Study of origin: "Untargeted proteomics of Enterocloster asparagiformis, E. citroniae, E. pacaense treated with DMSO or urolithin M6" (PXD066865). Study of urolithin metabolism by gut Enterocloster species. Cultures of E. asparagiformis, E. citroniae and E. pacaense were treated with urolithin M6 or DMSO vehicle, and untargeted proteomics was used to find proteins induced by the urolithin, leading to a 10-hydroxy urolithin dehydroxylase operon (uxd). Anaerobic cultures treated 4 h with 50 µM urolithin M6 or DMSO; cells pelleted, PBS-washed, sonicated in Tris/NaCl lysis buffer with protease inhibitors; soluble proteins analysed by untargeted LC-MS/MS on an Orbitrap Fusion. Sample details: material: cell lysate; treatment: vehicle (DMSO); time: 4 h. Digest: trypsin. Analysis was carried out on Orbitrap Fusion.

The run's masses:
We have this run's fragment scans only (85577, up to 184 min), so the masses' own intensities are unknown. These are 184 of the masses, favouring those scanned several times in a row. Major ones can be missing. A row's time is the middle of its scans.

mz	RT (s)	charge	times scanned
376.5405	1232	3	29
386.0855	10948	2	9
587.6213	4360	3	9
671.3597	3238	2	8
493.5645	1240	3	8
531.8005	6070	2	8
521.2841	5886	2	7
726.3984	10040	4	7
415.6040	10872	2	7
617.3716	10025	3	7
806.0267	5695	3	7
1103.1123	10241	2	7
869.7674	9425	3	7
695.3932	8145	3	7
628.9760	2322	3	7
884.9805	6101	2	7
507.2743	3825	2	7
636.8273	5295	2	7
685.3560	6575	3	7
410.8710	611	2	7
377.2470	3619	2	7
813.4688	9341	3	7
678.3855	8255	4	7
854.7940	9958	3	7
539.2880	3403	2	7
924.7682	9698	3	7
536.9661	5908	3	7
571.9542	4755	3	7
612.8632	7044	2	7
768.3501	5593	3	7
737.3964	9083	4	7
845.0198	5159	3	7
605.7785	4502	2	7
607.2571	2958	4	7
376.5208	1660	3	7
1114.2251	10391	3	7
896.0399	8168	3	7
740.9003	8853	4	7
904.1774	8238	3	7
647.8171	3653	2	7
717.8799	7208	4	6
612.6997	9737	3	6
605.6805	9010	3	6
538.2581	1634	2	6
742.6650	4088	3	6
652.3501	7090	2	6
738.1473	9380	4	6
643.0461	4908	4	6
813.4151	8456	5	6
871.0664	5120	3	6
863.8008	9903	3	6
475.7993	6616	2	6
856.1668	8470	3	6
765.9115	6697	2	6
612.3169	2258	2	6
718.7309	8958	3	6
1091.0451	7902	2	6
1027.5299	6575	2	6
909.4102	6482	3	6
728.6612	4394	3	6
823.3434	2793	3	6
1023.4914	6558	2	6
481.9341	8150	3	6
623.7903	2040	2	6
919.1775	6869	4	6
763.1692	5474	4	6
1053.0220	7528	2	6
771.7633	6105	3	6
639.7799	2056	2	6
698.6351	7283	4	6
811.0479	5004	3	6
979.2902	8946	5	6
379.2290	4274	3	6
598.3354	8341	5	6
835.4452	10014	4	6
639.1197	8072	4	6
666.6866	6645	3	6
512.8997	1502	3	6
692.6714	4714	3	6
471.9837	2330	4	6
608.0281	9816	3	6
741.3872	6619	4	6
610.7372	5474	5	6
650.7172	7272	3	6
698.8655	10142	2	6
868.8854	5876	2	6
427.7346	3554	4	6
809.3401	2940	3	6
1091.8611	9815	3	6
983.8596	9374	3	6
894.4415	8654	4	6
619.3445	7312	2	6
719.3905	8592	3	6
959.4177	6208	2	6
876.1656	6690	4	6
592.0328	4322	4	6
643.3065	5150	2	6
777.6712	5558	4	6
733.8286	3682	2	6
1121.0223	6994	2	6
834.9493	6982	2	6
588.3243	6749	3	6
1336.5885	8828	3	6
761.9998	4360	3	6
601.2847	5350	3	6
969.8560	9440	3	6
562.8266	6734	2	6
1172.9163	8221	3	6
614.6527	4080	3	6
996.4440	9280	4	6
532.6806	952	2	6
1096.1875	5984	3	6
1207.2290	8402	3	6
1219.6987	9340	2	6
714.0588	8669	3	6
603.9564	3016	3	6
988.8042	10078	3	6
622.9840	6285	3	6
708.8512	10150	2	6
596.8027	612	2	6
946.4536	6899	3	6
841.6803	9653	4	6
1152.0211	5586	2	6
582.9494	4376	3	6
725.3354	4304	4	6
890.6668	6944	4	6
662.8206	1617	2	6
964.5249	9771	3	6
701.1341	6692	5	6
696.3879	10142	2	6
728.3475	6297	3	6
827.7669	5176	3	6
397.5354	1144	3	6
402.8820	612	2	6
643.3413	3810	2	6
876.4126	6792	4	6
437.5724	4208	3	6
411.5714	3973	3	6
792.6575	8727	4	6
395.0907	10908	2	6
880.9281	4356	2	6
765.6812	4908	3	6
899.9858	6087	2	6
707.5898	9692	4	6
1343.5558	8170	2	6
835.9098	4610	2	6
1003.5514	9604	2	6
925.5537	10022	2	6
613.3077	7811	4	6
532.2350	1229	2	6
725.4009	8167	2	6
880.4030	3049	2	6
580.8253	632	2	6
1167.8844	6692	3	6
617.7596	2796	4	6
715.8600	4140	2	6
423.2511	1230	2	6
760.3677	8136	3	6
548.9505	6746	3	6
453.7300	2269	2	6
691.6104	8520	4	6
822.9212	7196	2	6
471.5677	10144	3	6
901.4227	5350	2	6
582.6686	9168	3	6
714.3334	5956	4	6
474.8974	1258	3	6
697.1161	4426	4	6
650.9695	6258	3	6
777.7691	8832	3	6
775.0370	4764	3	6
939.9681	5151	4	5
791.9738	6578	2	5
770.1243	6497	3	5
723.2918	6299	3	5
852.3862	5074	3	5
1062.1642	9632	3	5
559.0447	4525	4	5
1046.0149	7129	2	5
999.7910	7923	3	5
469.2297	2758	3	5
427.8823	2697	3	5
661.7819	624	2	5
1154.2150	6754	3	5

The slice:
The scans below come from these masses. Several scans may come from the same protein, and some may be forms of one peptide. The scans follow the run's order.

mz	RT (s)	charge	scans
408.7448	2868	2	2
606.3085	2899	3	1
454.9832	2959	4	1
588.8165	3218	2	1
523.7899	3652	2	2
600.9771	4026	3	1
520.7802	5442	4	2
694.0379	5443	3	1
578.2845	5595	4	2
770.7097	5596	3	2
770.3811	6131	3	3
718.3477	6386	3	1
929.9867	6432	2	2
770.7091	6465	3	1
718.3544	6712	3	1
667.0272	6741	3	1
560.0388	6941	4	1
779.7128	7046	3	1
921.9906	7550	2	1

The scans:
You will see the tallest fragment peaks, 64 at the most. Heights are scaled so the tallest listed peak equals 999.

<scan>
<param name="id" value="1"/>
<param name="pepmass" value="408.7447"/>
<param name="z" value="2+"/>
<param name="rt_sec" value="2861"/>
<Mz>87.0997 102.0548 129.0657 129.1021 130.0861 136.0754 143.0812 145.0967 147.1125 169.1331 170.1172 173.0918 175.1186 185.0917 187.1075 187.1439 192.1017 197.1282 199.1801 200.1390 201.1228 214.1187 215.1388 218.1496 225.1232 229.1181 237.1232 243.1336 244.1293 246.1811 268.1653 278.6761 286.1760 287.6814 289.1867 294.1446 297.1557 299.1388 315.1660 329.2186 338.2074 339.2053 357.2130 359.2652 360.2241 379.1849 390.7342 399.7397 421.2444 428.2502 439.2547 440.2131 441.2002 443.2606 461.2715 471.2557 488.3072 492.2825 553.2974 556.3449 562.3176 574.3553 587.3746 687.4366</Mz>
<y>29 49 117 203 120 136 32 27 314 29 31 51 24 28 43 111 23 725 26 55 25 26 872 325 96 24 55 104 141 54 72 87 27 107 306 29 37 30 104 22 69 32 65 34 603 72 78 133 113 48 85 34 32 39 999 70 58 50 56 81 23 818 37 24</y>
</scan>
Possible identities:
  EILTAAAK: 0.98
Marked peaks: 102.0548 is a1, 129.1021 is y1-18, 130.0861 is y1-17, 143.0812 is int. AA, 145.0967 is int. TA-28, 147.1125 is y1, 173.0918 is int. TA, 200.1390 is y2-18, 201.1228 is y2-17, 214.1187 is int. AAA, 215.1388 is a2, 218.1496 is y2, 225.1232 is b2-18, 243.1336 is b2, 244.1293 is int. TAA, 268.1653 is int. LTA-18, 278.6761 is y6-18^2+, 286.1760 is int. LTA, 287.6814 is y6^2+, 289.1867 is y3, 315.1660 is int. TAAA, 338.2074 is b3-18, 357.2130 is int. LTAA, 360.2241 is y4, 399.7397 is prec-18^2+, 439.2547 is b4-18, 443.2606 is y5-18, 461.2715 is y5, 556.3449 is y6-18, 574.3553 is y6, 687.4366 is y7

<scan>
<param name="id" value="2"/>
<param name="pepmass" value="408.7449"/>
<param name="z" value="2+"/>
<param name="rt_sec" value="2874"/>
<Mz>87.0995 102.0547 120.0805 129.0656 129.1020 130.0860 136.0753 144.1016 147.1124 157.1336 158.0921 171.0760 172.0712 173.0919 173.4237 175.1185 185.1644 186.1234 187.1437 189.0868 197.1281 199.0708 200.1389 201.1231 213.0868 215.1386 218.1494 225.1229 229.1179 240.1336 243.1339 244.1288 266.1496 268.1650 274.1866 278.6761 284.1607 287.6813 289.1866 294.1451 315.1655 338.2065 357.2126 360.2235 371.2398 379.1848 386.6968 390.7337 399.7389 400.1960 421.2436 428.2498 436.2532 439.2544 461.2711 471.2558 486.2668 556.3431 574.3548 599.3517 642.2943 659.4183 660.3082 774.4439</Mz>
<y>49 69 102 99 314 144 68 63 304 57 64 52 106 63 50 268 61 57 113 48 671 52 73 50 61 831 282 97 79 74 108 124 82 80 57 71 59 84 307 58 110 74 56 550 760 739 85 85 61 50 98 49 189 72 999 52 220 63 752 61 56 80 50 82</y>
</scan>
Same precursor as scan 1 and at about the same time. Shared peaks include that scan's b2, y1, y2, y3, y4, y5, y6 and y6^2+.
Possible identities:
  EILTAAAK: 0.95
Marked peaks: 102.0547 is a1, 129.1020 is y1-18, 130.0860 is y1-17, 147.1124 is y1, 173.0919 is int. TA, 200.1389 is y2-18, 201.1231 is y2-17, 215.1386 is a2, 218.1494 is y2, 225.1229 is b2-18, 243.1339 is b2, 244.1288 is int. TAA, 278.6761 is y6-18^2+, 287.6813 is y6^2+, 289.1866 is y3, 315.1655 is int. TAAA, 338.2065 is b3-18, 357.2126 is int. LTAA, 360.2235 is y4, 399.7389 is prec-18^2+, 439.2544 is b4-18, 461.2711 is y5, 556.3431 is y6-18, 574.3548 is y6

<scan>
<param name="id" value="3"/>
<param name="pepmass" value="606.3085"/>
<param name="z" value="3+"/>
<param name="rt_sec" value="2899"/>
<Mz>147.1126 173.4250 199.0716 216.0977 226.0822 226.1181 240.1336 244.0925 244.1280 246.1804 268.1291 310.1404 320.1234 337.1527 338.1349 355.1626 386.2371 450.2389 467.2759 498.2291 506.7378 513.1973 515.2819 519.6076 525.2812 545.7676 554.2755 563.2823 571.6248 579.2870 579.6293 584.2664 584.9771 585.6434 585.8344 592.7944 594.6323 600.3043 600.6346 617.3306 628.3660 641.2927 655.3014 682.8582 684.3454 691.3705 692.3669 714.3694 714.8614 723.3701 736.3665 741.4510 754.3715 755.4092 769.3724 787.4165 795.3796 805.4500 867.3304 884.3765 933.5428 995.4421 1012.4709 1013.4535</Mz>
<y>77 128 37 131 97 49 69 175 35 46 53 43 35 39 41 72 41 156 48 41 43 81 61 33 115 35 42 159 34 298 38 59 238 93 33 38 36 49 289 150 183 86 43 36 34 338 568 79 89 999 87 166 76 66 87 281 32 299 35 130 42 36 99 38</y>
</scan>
Possible identities:
  NEKPDANDKIIEGM(ox)VK: 0.99
Marked peaks: 147.1126 is y1, 216.0977 is a2, 226.0822 is b2-18, 226.1181 is b4-18^2+, 244.0925 is b2, 244.1280 is int. DK, 246.1804 is y2, 355.1626 is b3-17, 386.2371 is y4-64, 450.2389 is y4, 467.2759 is y8^2+, 498.2291 is b9-17^2+, 506.7378 is b9^2+, 513.1973 is int. PDAND, 515.2819 is y5-64, 525.2812 is y14^3+, 554.2755 is b10-18^2+, 563.2823 is b10^2+, 579.2870 is y5, 584.2664 is b5, 584.9771 is prec-64^3+, 600.3043 is prec-18^3+, 600.6346 is prec-17^3+, 617.3306 is y11^2+, 628.3660 is y6-64, 641.2927 is int. PDANDK, 655.3014 is b6, 684.3454 is b12^2+, 691.3705 is y13-64^2+, 692.3669 is y6, 714.3694 is y13-18^2+, 714.8614 is y13-17^2+, 723.3701 is y13^2+, 741.4510 is y7-64, 787.4165 is y14^2+, 805.4500 is y7, 884.3765 is b8, 933.5428 is y8, 995.4421 is b9-17, 1012.4709 is b9

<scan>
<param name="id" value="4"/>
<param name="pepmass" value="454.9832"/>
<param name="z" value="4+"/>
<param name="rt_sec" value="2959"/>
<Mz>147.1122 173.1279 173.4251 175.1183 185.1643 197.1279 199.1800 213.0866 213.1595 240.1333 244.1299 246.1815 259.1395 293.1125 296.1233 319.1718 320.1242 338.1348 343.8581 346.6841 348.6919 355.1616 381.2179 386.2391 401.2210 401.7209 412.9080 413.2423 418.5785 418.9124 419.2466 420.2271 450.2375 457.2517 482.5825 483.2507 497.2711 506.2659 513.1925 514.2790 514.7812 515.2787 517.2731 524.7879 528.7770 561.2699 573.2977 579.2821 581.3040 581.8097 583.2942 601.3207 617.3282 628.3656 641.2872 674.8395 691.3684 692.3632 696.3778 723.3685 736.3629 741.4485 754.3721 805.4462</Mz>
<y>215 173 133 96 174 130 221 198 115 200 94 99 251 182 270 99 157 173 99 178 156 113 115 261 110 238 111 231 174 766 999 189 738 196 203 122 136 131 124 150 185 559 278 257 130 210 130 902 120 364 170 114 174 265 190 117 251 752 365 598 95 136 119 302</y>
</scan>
The same neutral mass as scan 3, at another charge. Shared peaks include scan 3's y1, y2, y4, y5, y6, y7, y11^2+ and y13^2+.
Possible identities:
  NEKPDANDKIIEGM(ox)VK: 0.99
Marked peaks: 147.1122 is y1, 246.1815 is y2, 346.6841 is y6^2+, 355.1616 is b3-17, 386.2391 is y4-64, 413.2423 is int. IIEG, 450.2375 is y4, 482.5825 is y13^3+, 513.1925 is int. PDAND, 515.2787 is y5-64, 524.7879 is y9^2+, 561.2699 is y5-18, 573.2977 is y10-17^2+, 579.2821 is y5, 581.8097 is y10^2+, 617.3282 is y11^2+, 628.3656 is y6-64, 641.2872 is int. PDANDK, 674.8395 is y12^2+, 691.3684 is y13-64^2+, 692.3632 is y6, 723.3685 is y13^2+, 741.4485 is y7-64, 805.4462 is y7

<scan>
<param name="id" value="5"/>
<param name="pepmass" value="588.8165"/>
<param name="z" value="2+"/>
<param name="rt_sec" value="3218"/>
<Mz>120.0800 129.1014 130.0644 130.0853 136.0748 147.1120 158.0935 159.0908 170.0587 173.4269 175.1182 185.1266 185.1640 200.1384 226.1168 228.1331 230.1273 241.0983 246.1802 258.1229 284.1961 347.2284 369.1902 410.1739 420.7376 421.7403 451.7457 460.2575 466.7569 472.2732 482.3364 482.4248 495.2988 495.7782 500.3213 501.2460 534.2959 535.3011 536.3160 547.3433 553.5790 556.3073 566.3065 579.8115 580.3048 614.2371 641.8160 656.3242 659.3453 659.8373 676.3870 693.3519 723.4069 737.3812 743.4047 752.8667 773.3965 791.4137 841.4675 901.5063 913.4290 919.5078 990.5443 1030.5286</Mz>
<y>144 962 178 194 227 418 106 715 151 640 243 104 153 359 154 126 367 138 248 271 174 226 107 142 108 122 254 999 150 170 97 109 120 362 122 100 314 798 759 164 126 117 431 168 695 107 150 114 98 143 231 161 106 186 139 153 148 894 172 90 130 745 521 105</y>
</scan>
Possible identities:
  WAKDESLTVK: 0.99
Marked peaks: 129.1014 is y1-18, 130.0853 is y1-17, 147.1120 is y1, 159.0908 is W immonium, 200.1384 is int. AK, 230.1273 is a2, 246.1802 is y2, 258.1229 is b2, 347.2284 is y3, 369.1902 is b3-17, 451.7457 is y8-17^2+, 460.2575 is y8^2+, 495.7782 is y9^2+, 501.2460 is b4, 547.3433 is y5, 579.8115 is prec-18^2+, 580.3048 is prec-17^2+, 676.3870 is y6, 773.3965 is y7-18, 791.4137 is y7, 919.5078 is y8, 990.5443 is y9

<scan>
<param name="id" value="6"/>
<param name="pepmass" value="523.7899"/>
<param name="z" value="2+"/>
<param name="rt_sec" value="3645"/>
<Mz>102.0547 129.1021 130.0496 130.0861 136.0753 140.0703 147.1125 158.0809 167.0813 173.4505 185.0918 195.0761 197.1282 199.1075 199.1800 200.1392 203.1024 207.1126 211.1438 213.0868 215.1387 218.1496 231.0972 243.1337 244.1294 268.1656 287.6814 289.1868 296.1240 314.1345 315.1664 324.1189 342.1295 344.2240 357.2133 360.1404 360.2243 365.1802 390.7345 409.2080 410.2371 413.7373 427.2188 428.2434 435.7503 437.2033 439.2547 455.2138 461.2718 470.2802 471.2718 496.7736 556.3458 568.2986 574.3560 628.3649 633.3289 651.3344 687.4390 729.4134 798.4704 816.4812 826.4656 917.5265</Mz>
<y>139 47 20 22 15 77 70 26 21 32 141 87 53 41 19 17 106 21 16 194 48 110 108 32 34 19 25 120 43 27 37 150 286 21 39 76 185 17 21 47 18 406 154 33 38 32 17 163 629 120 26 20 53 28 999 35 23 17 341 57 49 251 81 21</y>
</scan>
Compared with scan 2, this peptide measures about 230.09 Da heavier. Recurring here: scan 2's y1, y2, y3, y4, y5, y6 and y6^2+.
Possible identities:
  ETEILTAAAK: 0.99
Marked peaks: 102.0547 is a1, 129.1021 is y1-18, 130.0861 is y1-17, 147.1125 is y1, 197.1282 is int. LT-18, 200.1392 is y2-18, 203.1024 is a2, 213.0868 is b2-18, 215.1387 is int. LT, 218.1496 is y2, 231.0972 is b2, 243.1337 is int. EI, 244.1294 is int. TAA, 287.6814 is y6^2+, 289.1868 is y3, 315.1664 is int. TAAA, 342.1295 is b3-18, 344.2240 is y7^2+, 357.2133 is int. LTAA, 360.1404 is b3, 360.2243 is y4, 455.2138 is b4-18, 461.2718 is y5, 556.3458 is y6-18, 568.2986 is b5-18, 574.3560 is y6, 687.4390 is y7, 798.4704 is y8-18, 816.4812 is y8, 917.5265 is y9

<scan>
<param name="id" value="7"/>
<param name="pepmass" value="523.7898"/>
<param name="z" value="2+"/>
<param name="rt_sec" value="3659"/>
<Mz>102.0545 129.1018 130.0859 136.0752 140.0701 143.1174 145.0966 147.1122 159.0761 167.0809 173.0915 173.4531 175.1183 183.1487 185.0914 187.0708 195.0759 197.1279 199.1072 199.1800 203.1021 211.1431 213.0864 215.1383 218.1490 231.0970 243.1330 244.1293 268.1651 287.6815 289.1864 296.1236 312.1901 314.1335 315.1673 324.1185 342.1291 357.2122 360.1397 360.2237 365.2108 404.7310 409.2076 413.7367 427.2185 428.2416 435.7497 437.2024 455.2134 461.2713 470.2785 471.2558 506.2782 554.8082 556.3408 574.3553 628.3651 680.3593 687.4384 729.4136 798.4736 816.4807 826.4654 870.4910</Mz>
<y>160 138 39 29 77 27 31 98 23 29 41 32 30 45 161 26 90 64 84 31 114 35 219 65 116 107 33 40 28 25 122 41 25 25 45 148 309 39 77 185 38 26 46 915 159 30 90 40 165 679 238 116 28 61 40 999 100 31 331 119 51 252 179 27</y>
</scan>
Same precursor as scan 6 and at about the same time. Recurring here: scan 6's y2, y3, y4, y5, y6, y6^2+, y7 and y8.
Possible identities:
  ETEILTAAAK: 0.99
Marked peaks: 102.0545 is a1, 129.1018 is y1-18, 130.0859 is y1-17, 145.0966 is int. TA-28, 147.1122 is y1, 173.0915 is int. TA, 197.1279 is int. LT-18, 203.1021 is a2, 213.0864 is b2-18, 215.1383 is int. LT, 218.1490 is y2, 231.0970 is b2, 243.1330 is int. EI, 244.1293 is int. TAA, 287.6815 is y6^2+, 289.1864 is y3, 315.1673 is int. TAAA, 342.1291 is b3-18, 357.2122 is int. LTAA, 360.1397 is b3, 360.2237 is y4, 455.2134 is b4-18, 461.2713 is y5, 556.3408 is y6-18, 574.3553 is y6, 687.4384 is y7, 798.4736 is y8-18, 816.4807 is y8

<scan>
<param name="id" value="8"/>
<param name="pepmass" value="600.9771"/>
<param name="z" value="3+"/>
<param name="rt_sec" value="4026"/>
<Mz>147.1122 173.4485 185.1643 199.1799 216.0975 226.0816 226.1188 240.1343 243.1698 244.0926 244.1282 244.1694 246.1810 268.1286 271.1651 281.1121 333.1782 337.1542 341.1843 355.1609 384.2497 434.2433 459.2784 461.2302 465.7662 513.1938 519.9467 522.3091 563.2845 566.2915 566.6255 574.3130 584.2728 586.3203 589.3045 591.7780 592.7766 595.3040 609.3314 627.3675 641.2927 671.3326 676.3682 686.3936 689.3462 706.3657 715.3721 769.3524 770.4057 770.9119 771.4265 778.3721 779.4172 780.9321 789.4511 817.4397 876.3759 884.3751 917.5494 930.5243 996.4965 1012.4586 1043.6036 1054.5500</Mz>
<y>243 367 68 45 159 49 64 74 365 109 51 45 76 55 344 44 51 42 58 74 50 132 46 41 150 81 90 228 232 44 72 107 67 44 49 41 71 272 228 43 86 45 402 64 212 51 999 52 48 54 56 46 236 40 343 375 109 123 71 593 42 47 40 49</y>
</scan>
Compared with scan 3, this peptide measures about 15.99 Da lighter. The peaks in common include scan 3's b2, b5, b8, b9, y1 and y2. Shifted by that mass: scan 3's y4 to 434.2433, y5 to 563.2845, y6 to 676.3682, y7 to 789.4511, y8 to 917.5494.
Possible identities:
  NEKPDANDKIIEGMVK: 0.99
Marked peaks: 147.1122 is y1, 216.0975 is a2, 226.0816 is b2-18, 226.1188 is b4-18^2+, 244.0926 is b2, 244.1282 is int. DK, 246.1810 is y2, 341.1843 is int. KPD, 355.1609 is b3-17, 434.2433 is y4, 459.2784 is y8^2+, 513.1938 is int. PDAND, 519.9467 is y14^3+, 563.2845 is y5, 584.2728 is b5, 595.3040 is prec-17^3+, 609.3314 is y11^2+, 641.2927 is int. PDANDK, 676.3682 is y6, 706.3657 is y13-18^2+, 715.3721 is y13^2+, 769.3524 is b7, 770.4057 is y14-18^2+, 770.9119 is y14-17^2+, 778.3721 is b14^2+, 779.4172 is y14^2+, 789.4511 is y7, 884.3751 is b8, 917.5494 is y8, 1012.4586 is b9

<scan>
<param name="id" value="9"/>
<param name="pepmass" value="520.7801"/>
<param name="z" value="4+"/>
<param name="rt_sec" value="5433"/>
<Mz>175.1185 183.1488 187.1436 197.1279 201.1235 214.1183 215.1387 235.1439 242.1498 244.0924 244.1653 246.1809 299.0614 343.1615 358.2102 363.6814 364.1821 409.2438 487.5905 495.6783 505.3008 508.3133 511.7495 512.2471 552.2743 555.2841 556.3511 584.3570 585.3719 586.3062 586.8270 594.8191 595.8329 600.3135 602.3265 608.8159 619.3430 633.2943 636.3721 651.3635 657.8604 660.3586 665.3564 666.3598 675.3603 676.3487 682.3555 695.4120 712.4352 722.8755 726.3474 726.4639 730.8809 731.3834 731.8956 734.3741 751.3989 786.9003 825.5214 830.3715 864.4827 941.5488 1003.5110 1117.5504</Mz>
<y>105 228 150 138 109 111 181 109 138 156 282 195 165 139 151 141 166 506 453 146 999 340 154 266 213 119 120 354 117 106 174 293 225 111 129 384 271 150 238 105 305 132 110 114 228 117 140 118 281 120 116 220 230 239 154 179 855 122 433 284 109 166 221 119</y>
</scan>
Possible identities:
  VNKELKETC[+58.0055]LLDQVYVK: 0.90
Marked peaks: 214.1183 is b2, 246.1809 is y2, 343.1615 is int. DQV, 409.2438 is y3, 508.3133 is y4, 552.2743 is b9^2+, 608.8159 is b10^2+, 619.3430 is y5-17, 636.3721 is y5, 665.3564 is b11^2+, 695.4120 is b6-17, 712.4352 is b6, 722.8755 is b12^2+, 734.3741 is y6-17, 751.3989 is y6, 786.9003 is b13^2+, 864.4827 is y7

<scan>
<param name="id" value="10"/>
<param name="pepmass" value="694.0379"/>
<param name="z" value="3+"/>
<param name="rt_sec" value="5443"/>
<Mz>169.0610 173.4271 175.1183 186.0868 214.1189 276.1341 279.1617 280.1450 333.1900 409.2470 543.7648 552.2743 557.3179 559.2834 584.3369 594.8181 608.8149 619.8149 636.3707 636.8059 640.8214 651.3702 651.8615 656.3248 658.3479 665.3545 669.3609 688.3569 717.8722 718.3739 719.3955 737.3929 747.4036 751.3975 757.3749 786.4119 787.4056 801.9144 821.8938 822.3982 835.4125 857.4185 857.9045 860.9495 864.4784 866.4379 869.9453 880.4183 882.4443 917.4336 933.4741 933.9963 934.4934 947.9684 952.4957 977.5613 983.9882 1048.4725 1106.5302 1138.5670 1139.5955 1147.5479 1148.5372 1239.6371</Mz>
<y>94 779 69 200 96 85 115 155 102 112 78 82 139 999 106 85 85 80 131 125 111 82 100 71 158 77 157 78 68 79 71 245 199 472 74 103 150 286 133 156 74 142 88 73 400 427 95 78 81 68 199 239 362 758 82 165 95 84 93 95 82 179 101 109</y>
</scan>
Same neutral mass as scan 9, in a different charge state and at about the same time. Recurring here: scan 9's b2, b9^2+, b10^2+, b11^2+, y3, y5, y6 and y7.
Possible identities:
  VNKELKETC[+58.0055]LLDQVYVK: 0.90
Marked peaks: 214.1189 is b2, 409.2470 is y3, 543.7648 is b9-17^2+, 552.2743 is b9^2+, 584.3369 is b5, 608.8149 is b10^2+, 636.3707 is y5, 665.3545 is b11^2+, 688.3569 is prec-17^3+, 751.3975 is y6, 860.9495 is y14-18^2+, 864.4784 is y7, 869.9453 is y14^2+, 933.9963 is y15^2+, 934.4934 is y15^2+ M+1, 977.5613 is y8, 1138.5670 is y9, 1239.6371 is y10
Further peaks fit a co-eluting peptide: GQYEEGDRIVFQVPETGR/3 at m/z 694.01, with 175.1183 is y1, 186.0868 is b2, 333.1900 is y3, 559.2834 is y5, 658.3479 is y6, 786.4119 is y7, 933.4741 is y8, 1048.4725 is b9

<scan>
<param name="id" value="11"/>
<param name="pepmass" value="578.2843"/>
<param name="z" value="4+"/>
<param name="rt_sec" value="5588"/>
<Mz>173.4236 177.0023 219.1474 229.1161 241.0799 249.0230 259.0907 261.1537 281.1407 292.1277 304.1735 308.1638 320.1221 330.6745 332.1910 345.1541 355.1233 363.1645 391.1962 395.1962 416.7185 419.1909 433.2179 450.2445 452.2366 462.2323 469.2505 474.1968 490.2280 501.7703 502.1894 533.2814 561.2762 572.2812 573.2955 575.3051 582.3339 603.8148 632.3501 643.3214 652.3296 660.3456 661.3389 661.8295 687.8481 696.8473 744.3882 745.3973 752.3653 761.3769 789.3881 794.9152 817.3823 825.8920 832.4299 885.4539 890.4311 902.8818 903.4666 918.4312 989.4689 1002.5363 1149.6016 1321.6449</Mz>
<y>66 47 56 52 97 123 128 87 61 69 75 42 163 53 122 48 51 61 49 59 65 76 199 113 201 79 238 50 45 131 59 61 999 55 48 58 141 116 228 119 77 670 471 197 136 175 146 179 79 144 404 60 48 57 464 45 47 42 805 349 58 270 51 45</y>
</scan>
Possible identities:
  RFEQVEEAN(deam)GFVASYIHAGGK: 0.99
Marked peaks: 229.1161 is int. VE, 241.0799 is int. EE-18, 259.0907 is int. EE, 261.1537 is y3, 281.1407 is b4^2+, 304.1735 is b2, 320.1221 is int. N(deam)GF, 330.6745 is b5^2+, 332.1910 is y4, 395.1962 is b6^2+, 416.7185 is y8^2+, 419.1909 is int. N(deam)GFV, 433.2179 is b3, 452.2366 is y9^2+, 469.2505 is y5, 501.7703 is y10^2+, 533.2814 is a4, 561.2762 is b4, 575.3051 is y11^2+, 582.3339 is y6, 603.8148 is y12^2+, 632.3501 is a5, 643.3214 is b5-17, 652.3296 is y13-18^2+, 660.3456 is b5, 687.8481 is y14-18^2+, 696.8473 is y14^2+, 745.3973 is y7, 752.3653 is y15-18^2+, 789.3881 is b6, 817.3823 is y16-17^2+, 825.8920 is y16^2+, 832.4299 is y8, 885.4539 is y9-18, 890.4311 is a7, 903.4666 is y9, 918.4312 is b7, 989.4689 is b8, 1002.5363 is y10, 1149.6016 is y11, 1321.6449 is y13

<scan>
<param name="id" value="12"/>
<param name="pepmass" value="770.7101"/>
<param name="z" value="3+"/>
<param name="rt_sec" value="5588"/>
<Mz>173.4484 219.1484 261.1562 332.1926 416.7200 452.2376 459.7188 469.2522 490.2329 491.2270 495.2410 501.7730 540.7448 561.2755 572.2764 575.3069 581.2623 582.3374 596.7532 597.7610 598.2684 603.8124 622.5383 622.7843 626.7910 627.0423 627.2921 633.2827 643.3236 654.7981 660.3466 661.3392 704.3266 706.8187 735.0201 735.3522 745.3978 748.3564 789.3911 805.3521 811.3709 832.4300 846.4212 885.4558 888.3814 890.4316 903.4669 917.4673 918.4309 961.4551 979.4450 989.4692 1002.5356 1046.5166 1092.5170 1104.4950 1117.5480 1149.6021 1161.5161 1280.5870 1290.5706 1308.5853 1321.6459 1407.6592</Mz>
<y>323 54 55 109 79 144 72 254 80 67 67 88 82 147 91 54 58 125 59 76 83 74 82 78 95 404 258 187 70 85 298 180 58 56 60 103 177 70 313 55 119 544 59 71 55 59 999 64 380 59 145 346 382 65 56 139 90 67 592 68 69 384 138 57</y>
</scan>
Same neutral mass as scan 11, at another charge and at about the same time. Shared peaks include scan 11's y9, y9^2+, y10, y10^2+, y11, y11^2+, y12^2+ and y13.
Possible identities:
  RFEQVEEAN(deam)GFVASYIHAGGK: 0.99
Marked peaks: 261.1562 is y3, 332.1926 is y4, 416.7200 is y8^2+, 452.2376 is y9^2+, 459.7188 is b7^2+, 469.2522 is y5, 495.2410 is b8^2+, 501.7730 is y10^2+, 561.2755 is b4, 575.3069 is y11^2+, 581.2623 is b10^2+, 582.3374 is y6, 603.8124 is y12^2+, 643.3236 is b5-17, 654.7981 is b11^2+, 660.3466 is b5, 704.3266 is b12^2+, 745.3978 is y7, 789.3911 is b6, 832.4300 is y8, 885.4558 is y9-18, 890.4316 is a7, 903.4669 is y9, 918.4309 is b7, 989.4692 is b8, 1002.5356 is y10, 1104.4950 is b9, 1149.6021 is y11, 1161.5161 is b10, 1280.5870 is a11, 1290.5706 is b11-18, 1308.5853 is b11, 1321.6459 is y13, 1407.6592 is b12

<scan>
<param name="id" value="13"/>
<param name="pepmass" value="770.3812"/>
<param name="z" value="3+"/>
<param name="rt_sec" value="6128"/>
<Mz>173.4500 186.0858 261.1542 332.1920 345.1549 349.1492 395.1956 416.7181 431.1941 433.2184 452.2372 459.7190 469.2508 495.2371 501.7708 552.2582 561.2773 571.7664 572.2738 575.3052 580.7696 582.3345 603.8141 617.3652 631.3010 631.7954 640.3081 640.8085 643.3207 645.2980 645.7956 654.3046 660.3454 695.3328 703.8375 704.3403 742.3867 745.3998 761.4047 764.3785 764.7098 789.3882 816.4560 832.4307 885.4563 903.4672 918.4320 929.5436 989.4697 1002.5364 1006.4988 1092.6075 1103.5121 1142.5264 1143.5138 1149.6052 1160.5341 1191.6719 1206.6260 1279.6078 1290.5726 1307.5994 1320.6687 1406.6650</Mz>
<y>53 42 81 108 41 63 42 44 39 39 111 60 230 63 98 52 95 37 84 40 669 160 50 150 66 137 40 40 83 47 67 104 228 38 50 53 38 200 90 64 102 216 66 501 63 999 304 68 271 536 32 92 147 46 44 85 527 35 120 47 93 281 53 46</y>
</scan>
Against scan 11, the neutral mass is about 0.99 Da lighter. Recurring here: scan 11's y8^2+, y9, y9^2+, y10, y10^2+, y11, y11^2+ and y12^2+. Shifted by that mass: that scan's y13 to 1320.6687.
Possible identities:
  RFEQVEEANGFVASYIHAGGK: 0.99
Marked peaks: 186.0858 is int. AN, 261.1542 is y3, 332.1920 is y4, 395.1956 is b6^2+, 416.7181 is y8^2+, 433.2184 is b3, 452.2372 is y9^2+, 459.7190 is b7^2+, 469.2508 is y5, 495.2371 is b8^2+, 501.7708 is y10^2+, 552.2582 is b9^2+, 561.2773 is b4, 571.7664 is b10-18^2+, 575.3052 is y11^2+, 580.7696 is b10^2+, 582.3345 is y6, 603.8141 is y12^2+, 643.3207 is b5-17, 645.2980 is b11-18^2+, 645.7956 is b11-17^2+, 654.3046 is b11^2+, 660.3454 is b5, 703.8375 is b12^2+, 704.3403 is b12^2+ M+1, 745.3998 is y7, 764.3785 is prec-18^3+, 764.7098 is prec-17^3+, 789.3882 is b6, 832.4307 is y8, 885.4563 is y9-18, 903.4672 is y9, 918.4320 is b7, 989.4697 is b8, 1002.5364 is y10, 1103.5121 is b9, 1142.5264 is b10-18, 1143.5138 is b10-17, 1149.6052 is y11, 1160.5341 is b10, 1206.6260 is y12, 1279.6078 is a11, 1290.5726 is b11-17, 1307.5994 is b11, 1320.6687 is y13, 1406.6650 is b12

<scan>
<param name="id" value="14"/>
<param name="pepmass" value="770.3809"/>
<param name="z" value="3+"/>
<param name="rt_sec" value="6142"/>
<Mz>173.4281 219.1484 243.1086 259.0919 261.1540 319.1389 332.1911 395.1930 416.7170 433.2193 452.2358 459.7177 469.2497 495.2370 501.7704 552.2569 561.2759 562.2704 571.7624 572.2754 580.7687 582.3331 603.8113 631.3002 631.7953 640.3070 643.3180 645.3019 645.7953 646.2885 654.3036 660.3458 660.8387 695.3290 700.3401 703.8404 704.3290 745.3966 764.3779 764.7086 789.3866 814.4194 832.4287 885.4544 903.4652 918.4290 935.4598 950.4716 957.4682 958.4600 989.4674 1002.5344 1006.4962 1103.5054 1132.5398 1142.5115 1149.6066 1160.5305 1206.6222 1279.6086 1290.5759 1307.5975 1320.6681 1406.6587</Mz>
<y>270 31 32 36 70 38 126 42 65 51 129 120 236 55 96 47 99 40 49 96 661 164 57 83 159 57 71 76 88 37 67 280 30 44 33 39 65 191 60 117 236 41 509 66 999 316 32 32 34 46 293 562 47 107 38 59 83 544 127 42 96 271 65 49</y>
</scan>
Same precursor as scan 13 and at about the same time. The peaks in common include that scan's y9, y9^2+, y10, y10^2+, y11, y12, y12^2+ and y13.
Possible identities:
  RFEQVEEANGFVASYIHAGGK: 0.99
Marked peaks: 243.1086 is int. ANG, 259.0919 is int. EE, 261.1540 is y3, 319.1389 is int. NGF, 332.1911 is y4, 395.1930 is b6^2+, 416.7170 is y8^2+, 433.2193 is b3, 452.2358 is y9^2+, 459.7177 is b7^2+, 469.2497 is y5, 495.2370 is b8^2+, 501.7704 is y10^2+, 552.2569 is b9^2+, 561.2759 is b4, 571.7624 is b10-18^2+, 580.7687 is b10^2+, 582.3331 is y6, 603.8113 is y12^2+, 643.3180 is b5-17, 645.3019 is b11-18^2+, 645.7953 is b11-17^2+, 654.3036 is b11^2+, 660.3458 is b5, 660.8387 is y13^2+, 695.3290 is b12-17^2+, 703.8404 is b12^2+, 745.3966 is y7, 764.3779 is prec-18^3+, 764.7086 is prec-17^3+, 789.3866 is b6, 814.4194 is y8-18, 832.4287 is y8, 885.4544 is y9-18, 903.4652 is y9, 918.4290 is b7, 989.4674 is b8, 1002.5344 is y10, 1103.5054 is b9, 1132.5398 is a10, 1142.5115 is b10-18, 1149.6066 is y11, 1160.5305 is b10, 1206.6222 is y12, 1279.6086 is a11, 1290.5759 is b11-17, 1307.5975 is b11, 1320.6681 is y13, 1406.6587 is b12

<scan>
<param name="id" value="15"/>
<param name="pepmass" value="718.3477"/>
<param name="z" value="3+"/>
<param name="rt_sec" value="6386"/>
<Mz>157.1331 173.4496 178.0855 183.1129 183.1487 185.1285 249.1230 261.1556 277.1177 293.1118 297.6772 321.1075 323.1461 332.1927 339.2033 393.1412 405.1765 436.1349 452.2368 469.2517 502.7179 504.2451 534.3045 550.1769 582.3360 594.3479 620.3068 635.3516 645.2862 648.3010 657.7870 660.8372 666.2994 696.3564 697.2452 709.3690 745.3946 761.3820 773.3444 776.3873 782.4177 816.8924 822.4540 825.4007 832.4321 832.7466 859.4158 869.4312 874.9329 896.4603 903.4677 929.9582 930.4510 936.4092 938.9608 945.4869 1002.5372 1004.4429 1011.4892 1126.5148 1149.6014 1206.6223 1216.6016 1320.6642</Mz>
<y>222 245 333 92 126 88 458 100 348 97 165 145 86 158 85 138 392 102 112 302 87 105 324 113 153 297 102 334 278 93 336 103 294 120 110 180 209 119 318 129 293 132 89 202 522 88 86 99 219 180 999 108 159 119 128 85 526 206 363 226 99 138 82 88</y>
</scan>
Relative to scan 14, the neutral mass is about 156.10 Da lighter. The peaks in common include scan 14's y8, y9, y9^2+, y10, y11, y12, y13 and y13^2+. Shifted by that mass: that scan's b3 to 277.1177 (b2 here), b4 to 405.1765 (b3 here), b5 to 504.2451 (b4 here).
Possible identities:
  FEQVEEANGFVASYIHAGGK: 0.99
Marked peaks: 249.1230 is a2, 261.1556 is y3, 277.1177 is b2, 323.1461 is int. HAGG, 332.1927 is y4, 405.1765 is b3, 452.2368 is y9^2+, 469.2517 is y5, 504.2451 is b4, 582.3360 is y6, 660.8372 is y13^2+, 696.3564 is y14^2+, 745.3946 is y7, 816.8924 is y16-17^2+, 825.4007 is y16^2+, 832.4321 is y8, 874.9329 is y17^2+, 903.4677 is y9, 929.9582 is y18-18^2+, 930.4510 is y18-17^2+, 938.9608 is y18^2+, 1002.5372 is y10, 1149.6014 is y11, 1206.6223 is y12, 1320.6642 is y13

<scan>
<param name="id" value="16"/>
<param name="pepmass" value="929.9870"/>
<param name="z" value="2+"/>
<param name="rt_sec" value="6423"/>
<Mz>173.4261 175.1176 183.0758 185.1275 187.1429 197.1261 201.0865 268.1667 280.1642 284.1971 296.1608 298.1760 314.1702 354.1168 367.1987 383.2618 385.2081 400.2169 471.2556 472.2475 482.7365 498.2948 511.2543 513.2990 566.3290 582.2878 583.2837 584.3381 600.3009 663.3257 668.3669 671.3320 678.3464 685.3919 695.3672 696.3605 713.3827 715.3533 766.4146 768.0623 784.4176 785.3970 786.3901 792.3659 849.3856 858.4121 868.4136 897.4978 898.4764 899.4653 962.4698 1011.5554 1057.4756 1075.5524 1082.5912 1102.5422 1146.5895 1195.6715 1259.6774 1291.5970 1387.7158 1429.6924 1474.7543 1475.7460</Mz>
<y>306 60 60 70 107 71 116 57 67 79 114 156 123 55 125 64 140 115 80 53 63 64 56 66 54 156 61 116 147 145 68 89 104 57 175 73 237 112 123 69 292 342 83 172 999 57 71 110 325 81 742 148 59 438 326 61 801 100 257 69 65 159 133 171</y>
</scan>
Possible identities:
  EALASQIAIIGENM(ox)NIR: 0.99
Marked peaks: 175.1176 is y1, 183.0758 is b2-18, 185.1275 is int. AL, 201.0865 is b2, 284.1971 is int. IIG, 296.1608 is b3-18, 314.1702 is b3, 367.1987 is b4-18, 385.2081 is b4, 400.2169 is int. LASQ, 582.2878 is b6-18, 600.3009 is b6, 663.3257 is y5, 695.3672 is b7-18, 696.3605 is b7-17, 713.3827 is b7, 766.4146 is b8-18, 784.4176 is b8, 792.3659 is y6, 849.3856 is y7, 897.4978 is b9, 898.4764 is y8-64, 962.4698 is y8, 1011.5554 is y9-64, 1075.5524 is y9, 1082.5912 is y10-64, 1146.5895 is y10, 1195.6715 is y11-64, 1259.6774 is y11, 1387.7158 is y12, 1474.7543 is y13, 1475.7460 is y13 M+1

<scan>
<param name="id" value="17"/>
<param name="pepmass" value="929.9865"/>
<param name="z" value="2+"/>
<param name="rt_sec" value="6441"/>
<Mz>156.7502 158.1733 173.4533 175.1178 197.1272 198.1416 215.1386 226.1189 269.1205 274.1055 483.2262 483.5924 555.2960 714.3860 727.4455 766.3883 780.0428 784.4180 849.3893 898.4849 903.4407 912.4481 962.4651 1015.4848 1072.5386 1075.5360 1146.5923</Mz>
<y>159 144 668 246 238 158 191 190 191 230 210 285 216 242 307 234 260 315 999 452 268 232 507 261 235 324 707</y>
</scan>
Same precursor as scan 16 and at about the same time. Recurring here: scan 16's b8, y1, y7, y8, y9 and y10.
Possible identities:
  EALASQIAIIGENM(ox)NIR: 0.90
Marked peaks: 175.1178 is y1, 784.4180 is b8, 849.3893 is y7, 962.4651 is y8, 1075.5360 is y9, 1146.5923 is y10

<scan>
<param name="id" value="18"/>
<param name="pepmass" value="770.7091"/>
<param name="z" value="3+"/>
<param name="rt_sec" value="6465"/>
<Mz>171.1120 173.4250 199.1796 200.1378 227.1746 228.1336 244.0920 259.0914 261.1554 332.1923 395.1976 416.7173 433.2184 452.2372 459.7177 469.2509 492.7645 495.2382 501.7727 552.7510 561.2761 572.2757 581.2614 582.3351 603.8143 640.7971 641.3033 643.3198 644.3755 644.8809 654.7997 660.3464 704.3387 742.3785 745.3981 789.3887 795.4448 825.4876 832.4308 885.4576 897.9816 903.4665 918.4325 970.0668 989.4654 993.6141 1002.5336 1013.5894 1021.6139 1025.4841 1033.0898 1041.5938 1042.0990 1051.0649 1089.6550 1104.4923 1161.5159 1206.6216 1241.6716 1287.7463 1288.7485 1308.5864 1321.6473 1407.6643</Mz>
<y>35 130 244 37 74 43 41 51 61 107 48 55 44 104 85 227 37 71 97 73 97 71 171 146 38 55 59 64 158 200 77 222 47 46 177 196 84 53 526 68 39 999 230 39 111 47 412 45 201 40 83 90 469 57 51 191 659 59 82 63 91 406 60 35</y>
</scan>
Same neutral mass as scan 11, at another charge, but 15 min later. The peaks in common include that scan's y8, y8^2+, y9, y9^2+, y10, y10^2+, y12^2+ and y13.
Possible identities:
  RFEQVEEAN(deam)GFVASYIHAGGK: 0.99
Marked peaks: 171.1120 is int. VA, 200.1378 is int. QV-28, 228.1336 is int. QV, 244.0920 is int. AN(deam)G, 259.0914 is int. EE, 261.1554 is y3, 332.1923 is y4, 395.1976 is b6^2+, 416.7173 is y8^2+, 433.2184 is b3, 452.2372 is y9^2+, 459.7177 is b7^2+, 469.2509 is y5, 492.7645 is y10-18^2+, 495.2382 is b8^2+, 501.7727 is y10^2+, 552.7510 is b9^2+, 561.2761 is b4, 581.2614 is b10^2+, 582.3351 is y6, 603.8143 is y12^2+, 643.3198 is b5-17, 654.7997 is b11^2+, 660.3464 is b5, 745.3981 is y7, 789.3887 is b6, 832.4308 is y8, 885.4576 is y9-18, 903.4665 is y9, 918.4325 is b7, 989.4654 is b8, 1002.5336 is y10, 1025.4841 is b18^2+, 1104.4923 is b9, 1161.5159 is b10, 1206.6216 is y12, 1308.5864 is b11, 1321.6473 is y13, 1407.6643 is b12

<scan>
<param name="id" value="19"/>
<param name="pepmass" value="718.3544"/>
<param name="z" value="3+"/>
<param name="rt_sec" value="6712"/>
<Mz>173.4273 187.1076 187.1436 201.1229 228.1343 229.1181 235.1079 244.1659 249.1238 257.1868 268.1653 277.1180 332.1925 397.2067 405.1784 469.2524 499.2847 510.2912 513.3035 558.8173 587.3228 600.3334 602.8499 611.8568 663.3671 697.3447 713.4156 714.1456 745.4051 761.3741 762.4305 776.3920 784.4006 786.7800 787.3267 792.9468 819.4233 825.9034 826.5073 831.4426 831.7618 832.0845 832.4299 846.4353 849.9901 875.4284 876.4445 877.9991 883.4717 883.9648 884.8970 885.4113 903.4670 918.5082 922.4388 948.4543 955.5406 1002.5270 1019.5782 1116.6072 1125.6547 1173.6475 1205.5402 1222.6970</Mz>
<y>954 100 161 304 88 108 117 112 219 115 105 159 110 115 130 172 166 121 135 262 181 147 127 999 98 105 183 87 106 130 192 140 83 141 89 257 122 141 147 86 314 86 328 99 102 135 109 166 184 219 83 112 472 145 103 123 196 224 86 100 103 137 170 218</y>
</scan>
Same precursor as scan 15, but 5 min later. The peaks in common include that scan's b2, b3, y4, y5, y7, y8, y9 and y10.
Possible identities:
  FEQVEEANGFVASYIHAGGK: 0.90
Marked peaks: 187.1076 is y2-17, 249.1238 is a2, 277.1180 is b2, 332.1925 is y4, 405.1784 is b3, 469.2524 is y5, 745.4051 is y7, 832.4299 is y8, 903.4670 is y9, 1002.5270 is y10

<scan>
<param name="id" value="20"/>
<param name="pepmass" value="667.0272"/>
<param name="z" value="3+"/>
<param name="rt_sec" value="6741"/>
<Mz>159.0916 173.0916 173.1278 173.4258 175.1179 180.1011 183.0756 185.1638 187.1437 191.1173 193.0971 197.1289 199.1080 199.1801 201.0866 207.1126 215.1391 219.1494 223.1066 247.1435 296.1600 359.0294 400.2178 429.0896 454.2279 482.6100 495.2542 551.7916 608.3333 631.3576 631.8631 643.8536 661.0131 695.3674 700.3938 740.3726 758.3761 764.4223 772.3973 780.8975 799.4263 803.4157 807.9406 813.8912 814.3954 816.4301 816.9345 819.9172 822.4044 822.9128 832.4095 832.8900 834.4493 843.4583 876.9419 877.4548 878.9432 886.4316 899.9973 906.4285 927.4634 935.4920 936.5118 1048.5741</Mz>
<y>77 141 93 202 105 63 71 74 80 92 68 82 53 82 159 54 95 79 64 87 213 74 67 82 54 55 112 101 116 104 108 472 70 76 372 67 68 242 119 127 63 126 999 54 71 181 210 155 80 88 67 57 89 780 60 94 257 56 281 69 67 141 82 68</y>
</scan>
Possible identities:
  EALASQIAIIGENMNIRR: 0.99
Marked peaks: 173.0916 is a2, 175.1179 is y1, 183.0756 is b2-18, 201.0866 is b2, 296.1600 is b3-18, 400.2178 is int. LASQ, 454.2279 is b5-18, 495.2542 is y8^2+, 551.7916 is y9^2+, 608.3333 is y10^2+, 643.8536 is y11^2+, 695.3674 is b7-18, 700.3938 is y12^2+, 764.4223 is y13^2+, 799.4263 is y14-17^2+, 807.9406 is y14^2+, 834.4493 is y15-18^2+, 843.4583 is y15^2+, 899.9973 is y16^2+

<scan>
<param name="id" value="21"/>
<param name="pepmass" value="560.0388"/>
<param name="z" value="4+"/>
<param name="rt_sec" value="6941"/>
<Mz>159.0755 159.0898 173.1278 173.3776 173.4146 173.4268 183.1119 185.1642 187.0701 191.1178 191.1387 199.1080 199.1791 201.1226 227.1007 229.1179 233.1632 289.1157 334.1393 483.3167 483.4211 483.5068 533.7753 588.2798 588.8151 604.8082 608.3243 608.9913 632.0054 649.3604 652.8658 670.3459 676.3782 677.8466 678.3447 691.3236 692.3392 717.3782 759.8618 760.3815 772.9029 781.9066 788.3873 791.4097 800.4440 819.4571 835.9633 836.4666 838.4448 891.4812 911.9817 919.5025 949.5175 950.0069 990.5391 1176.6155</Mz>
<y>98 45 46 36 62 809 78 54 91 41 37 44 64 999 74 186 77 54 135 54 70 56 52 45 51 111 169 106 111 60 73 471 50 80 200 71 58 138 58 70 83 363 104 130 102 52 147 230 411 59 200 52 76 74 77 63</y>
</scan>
Against scan 5, the neutral mass is about 1060.51 Da heavier. Shared peaks include that scan's y6, y7, y8 and y9.
Possible identities:
  DLDAFLEEKWAKDESLTVK: 0.99
Marked peaks: 159.0755 is int. DA-28, 159.0898 is W immonium, 187.0701 is int. DA, 201.1226 is a2, 229.1179 is b2, 334.1393 is int. DAF, 588.8151 is y10^2+, 608.3243 is y15^3+, 632.0054 is y16^3+, 652.8658 is y11^2+, 670.3459 is y17^3+, 676.3782 is y6, 717.3782 is y12^2+, 772.9029 is y13-18^2+, 781.9066 is y13^2+, 791.4097 is y7, 838.4448 is y14^2+, 911.9817 is y15^2+, 919.5025 is y8, 990.5391 is y9, 1176.6155 is y10

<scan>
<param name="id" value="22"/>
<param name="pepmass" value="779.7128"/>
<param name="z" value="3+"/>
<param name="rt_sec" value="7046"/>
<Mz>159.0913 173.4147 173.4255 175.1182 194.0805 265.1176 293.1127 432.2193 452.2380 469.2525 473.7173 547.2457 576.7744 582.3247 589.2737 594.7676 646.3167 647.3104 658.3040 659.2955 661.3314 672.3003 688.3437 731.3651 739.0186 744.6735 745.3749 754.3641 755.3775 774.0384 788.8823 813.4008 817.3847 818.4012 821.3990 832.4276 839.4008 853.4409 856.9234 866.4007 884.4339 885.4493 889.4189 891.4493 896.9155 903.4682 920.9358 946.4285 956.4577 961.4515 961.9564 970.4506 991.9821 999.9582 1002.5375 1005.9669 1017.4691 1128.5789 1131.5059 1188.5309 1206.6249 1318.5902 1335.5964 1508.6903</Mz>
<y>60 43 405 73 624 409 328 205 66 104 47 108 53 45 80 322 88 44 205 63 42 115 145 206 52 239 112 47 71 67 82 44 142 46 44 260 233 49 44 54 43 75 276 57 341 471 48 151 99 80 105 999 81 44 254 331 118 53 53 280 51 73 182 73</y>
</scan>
Possible identities:
  (fo)-RFEQVEEANGFVASYIHAGGK: 0.40
  none of these: 0.60
Marked peaks: 452.2380 is y9^2+, 469.2525 is y5, 473.7173 is b7^2+, 589.2737 is b4, 594.7676 is b10^2+, 659.2955 is b11-18^2+, 688.3437 is b5, 774.0384 is prec-17^3+, 817.3847 is b6, 832.4276 is y8, 903.4682 is y9, 946.4285 is b7, 1002.5375 is y10, 1017.4691 is b8, 1131.5059 is b9, 1188.5309 is b10, 1206.6249 is y12, 1335.5964 is b11

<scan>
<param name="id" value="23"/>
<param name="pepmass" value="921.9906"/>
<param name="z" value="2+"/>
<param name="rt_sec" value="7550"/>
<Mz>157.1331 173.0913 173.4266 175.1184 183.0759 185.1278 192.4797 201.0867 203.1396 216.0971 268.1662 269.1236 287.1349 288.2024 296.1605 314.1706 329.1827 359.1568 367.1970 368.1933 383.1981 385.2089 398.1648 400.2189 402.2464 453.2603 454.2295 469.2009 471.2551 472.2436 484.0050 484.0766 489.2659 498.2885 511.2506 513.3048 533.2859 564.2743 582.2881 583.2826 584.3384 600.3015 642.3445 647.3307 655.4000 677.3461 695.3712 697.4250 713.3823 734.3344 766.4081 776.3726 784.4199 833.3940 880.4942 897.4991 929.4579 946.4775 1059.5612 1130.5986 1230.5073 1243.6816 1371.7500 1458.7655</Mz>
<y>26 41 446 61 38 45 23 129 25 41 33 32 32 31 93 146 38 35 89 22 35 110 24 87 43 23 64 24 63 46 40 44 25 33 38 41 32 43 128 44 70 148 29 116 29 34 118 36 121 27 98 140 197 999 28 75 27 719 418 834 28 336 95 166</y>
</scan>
Compared with scan 17, the neutral mass is about 15.99 Da lighter. The peaks in common include scan 17's b8 and y1. Shifted by that mass: scan 17's y7 to 833.3940, y8 to 946.4775, y9 to 1059.5612, y10 to 1130.5986.
Possible identities:
  EALASQIAIIGENMNIR: 0.99
Marked peaks: 157.1331 is int. AL-28, 173.0913 is a2, 175.1184 is y1, 183.0759 is b2-18, 185.1278 is int. AL, 201.0867 is b2, 216.0971 is int. SQ, 269.1236 is int. ASQ-18, 287.1349 is int. ASQ, 288.2024 is y2, 296.1605 is b3-18, 314.1706 is b3, 329.1827 is int. SQI, 367.1970 is b4-18, 385.2089 is b4, 400.2189 is int. LASQ, 402.2464 is y3, 454.2295 is b5-18, 472.2436 is b5, 533.2859 is y4, 582.2881 is b6-18, 600.3015 is b6, 647.3307 is y5, 695.3712 is b7-18, 713.3823 is b7, 766.4081 is b8-18, 776.3726 is y6, 784.4199 is b8, 833.3940 is y7, 897.4991 is b9, 929.4579 is y8-17, 946.4775 is y8, 1059.5612 is y9, 1130.5986 is y10, 1243.6816 is y11, 1371.7500 is y12, 1458.7655 is y13

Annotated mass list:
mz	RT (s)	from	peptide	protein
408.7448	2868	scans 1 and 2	EILTAAAK	tsf
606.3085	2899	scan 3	NEKPDANDKIIEGM(ox)VK	tsf
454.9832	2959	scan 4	NEKPDANDKIIEGM(ox)VK	tsf
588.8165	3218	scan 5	WAKDESLTVK	tsf
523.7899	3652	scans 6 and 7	ETEILTAAAK	tsf
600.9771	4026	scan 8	NEKPDANDKIIEGMVK	tsf
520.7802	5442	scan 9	VNKELKETC[+58.0055]LLDQVYVK	tsf
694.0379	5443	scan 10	VNKELKETC[+58.0055]LLDQVYVK	tsf
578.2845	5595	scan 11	RFEQVEEAN(deam)GFVASYIHAGGK	tsf
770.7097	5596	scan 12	RFEQVEEAN(deam)GFVASYIHAGGK	tsf
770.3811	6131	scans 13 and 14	RFEQVEEANGFVASYIHAGGK	tsf
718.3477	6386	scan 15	FEQVEEANGFVASYIHAGGK	tsf
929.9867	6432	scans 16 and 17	EALASQIAIIGENM(ox)NIR	tsf
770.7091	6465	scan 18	RFEQVEEAN(deam)GFVASYIHAGGK	tsf
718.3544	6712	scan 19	FEQVEEANGFVASYIHAGGK	tsf
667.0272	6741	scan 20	EALASQIAIIGENMNIRR	tsf
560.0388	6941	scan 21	DLDAFLEEKWAKDESLTVK	tsf
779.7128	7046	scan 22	(fo)-RFEQVEEANGFVASYIHAGGK (only a guess)	tsf, if the peptide is right
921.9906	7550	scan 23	EALASQIAIIGENMNIR	tsf

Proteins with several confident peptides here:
- Scans 1, 2, 3, 4, 5, 6, 7, 8, 9, 10, 11, 12, 13, 14, 15, 16, 17, 18, 19, 20, 21 and 23: 10 peptides of Elongation factor Ts (tsf, A0A3E2VHR4, Enterocloster citroniae). These scans cover residues 109-165, 213-238 and 241-257 of its 311 residues. Scan 22 may belong here too.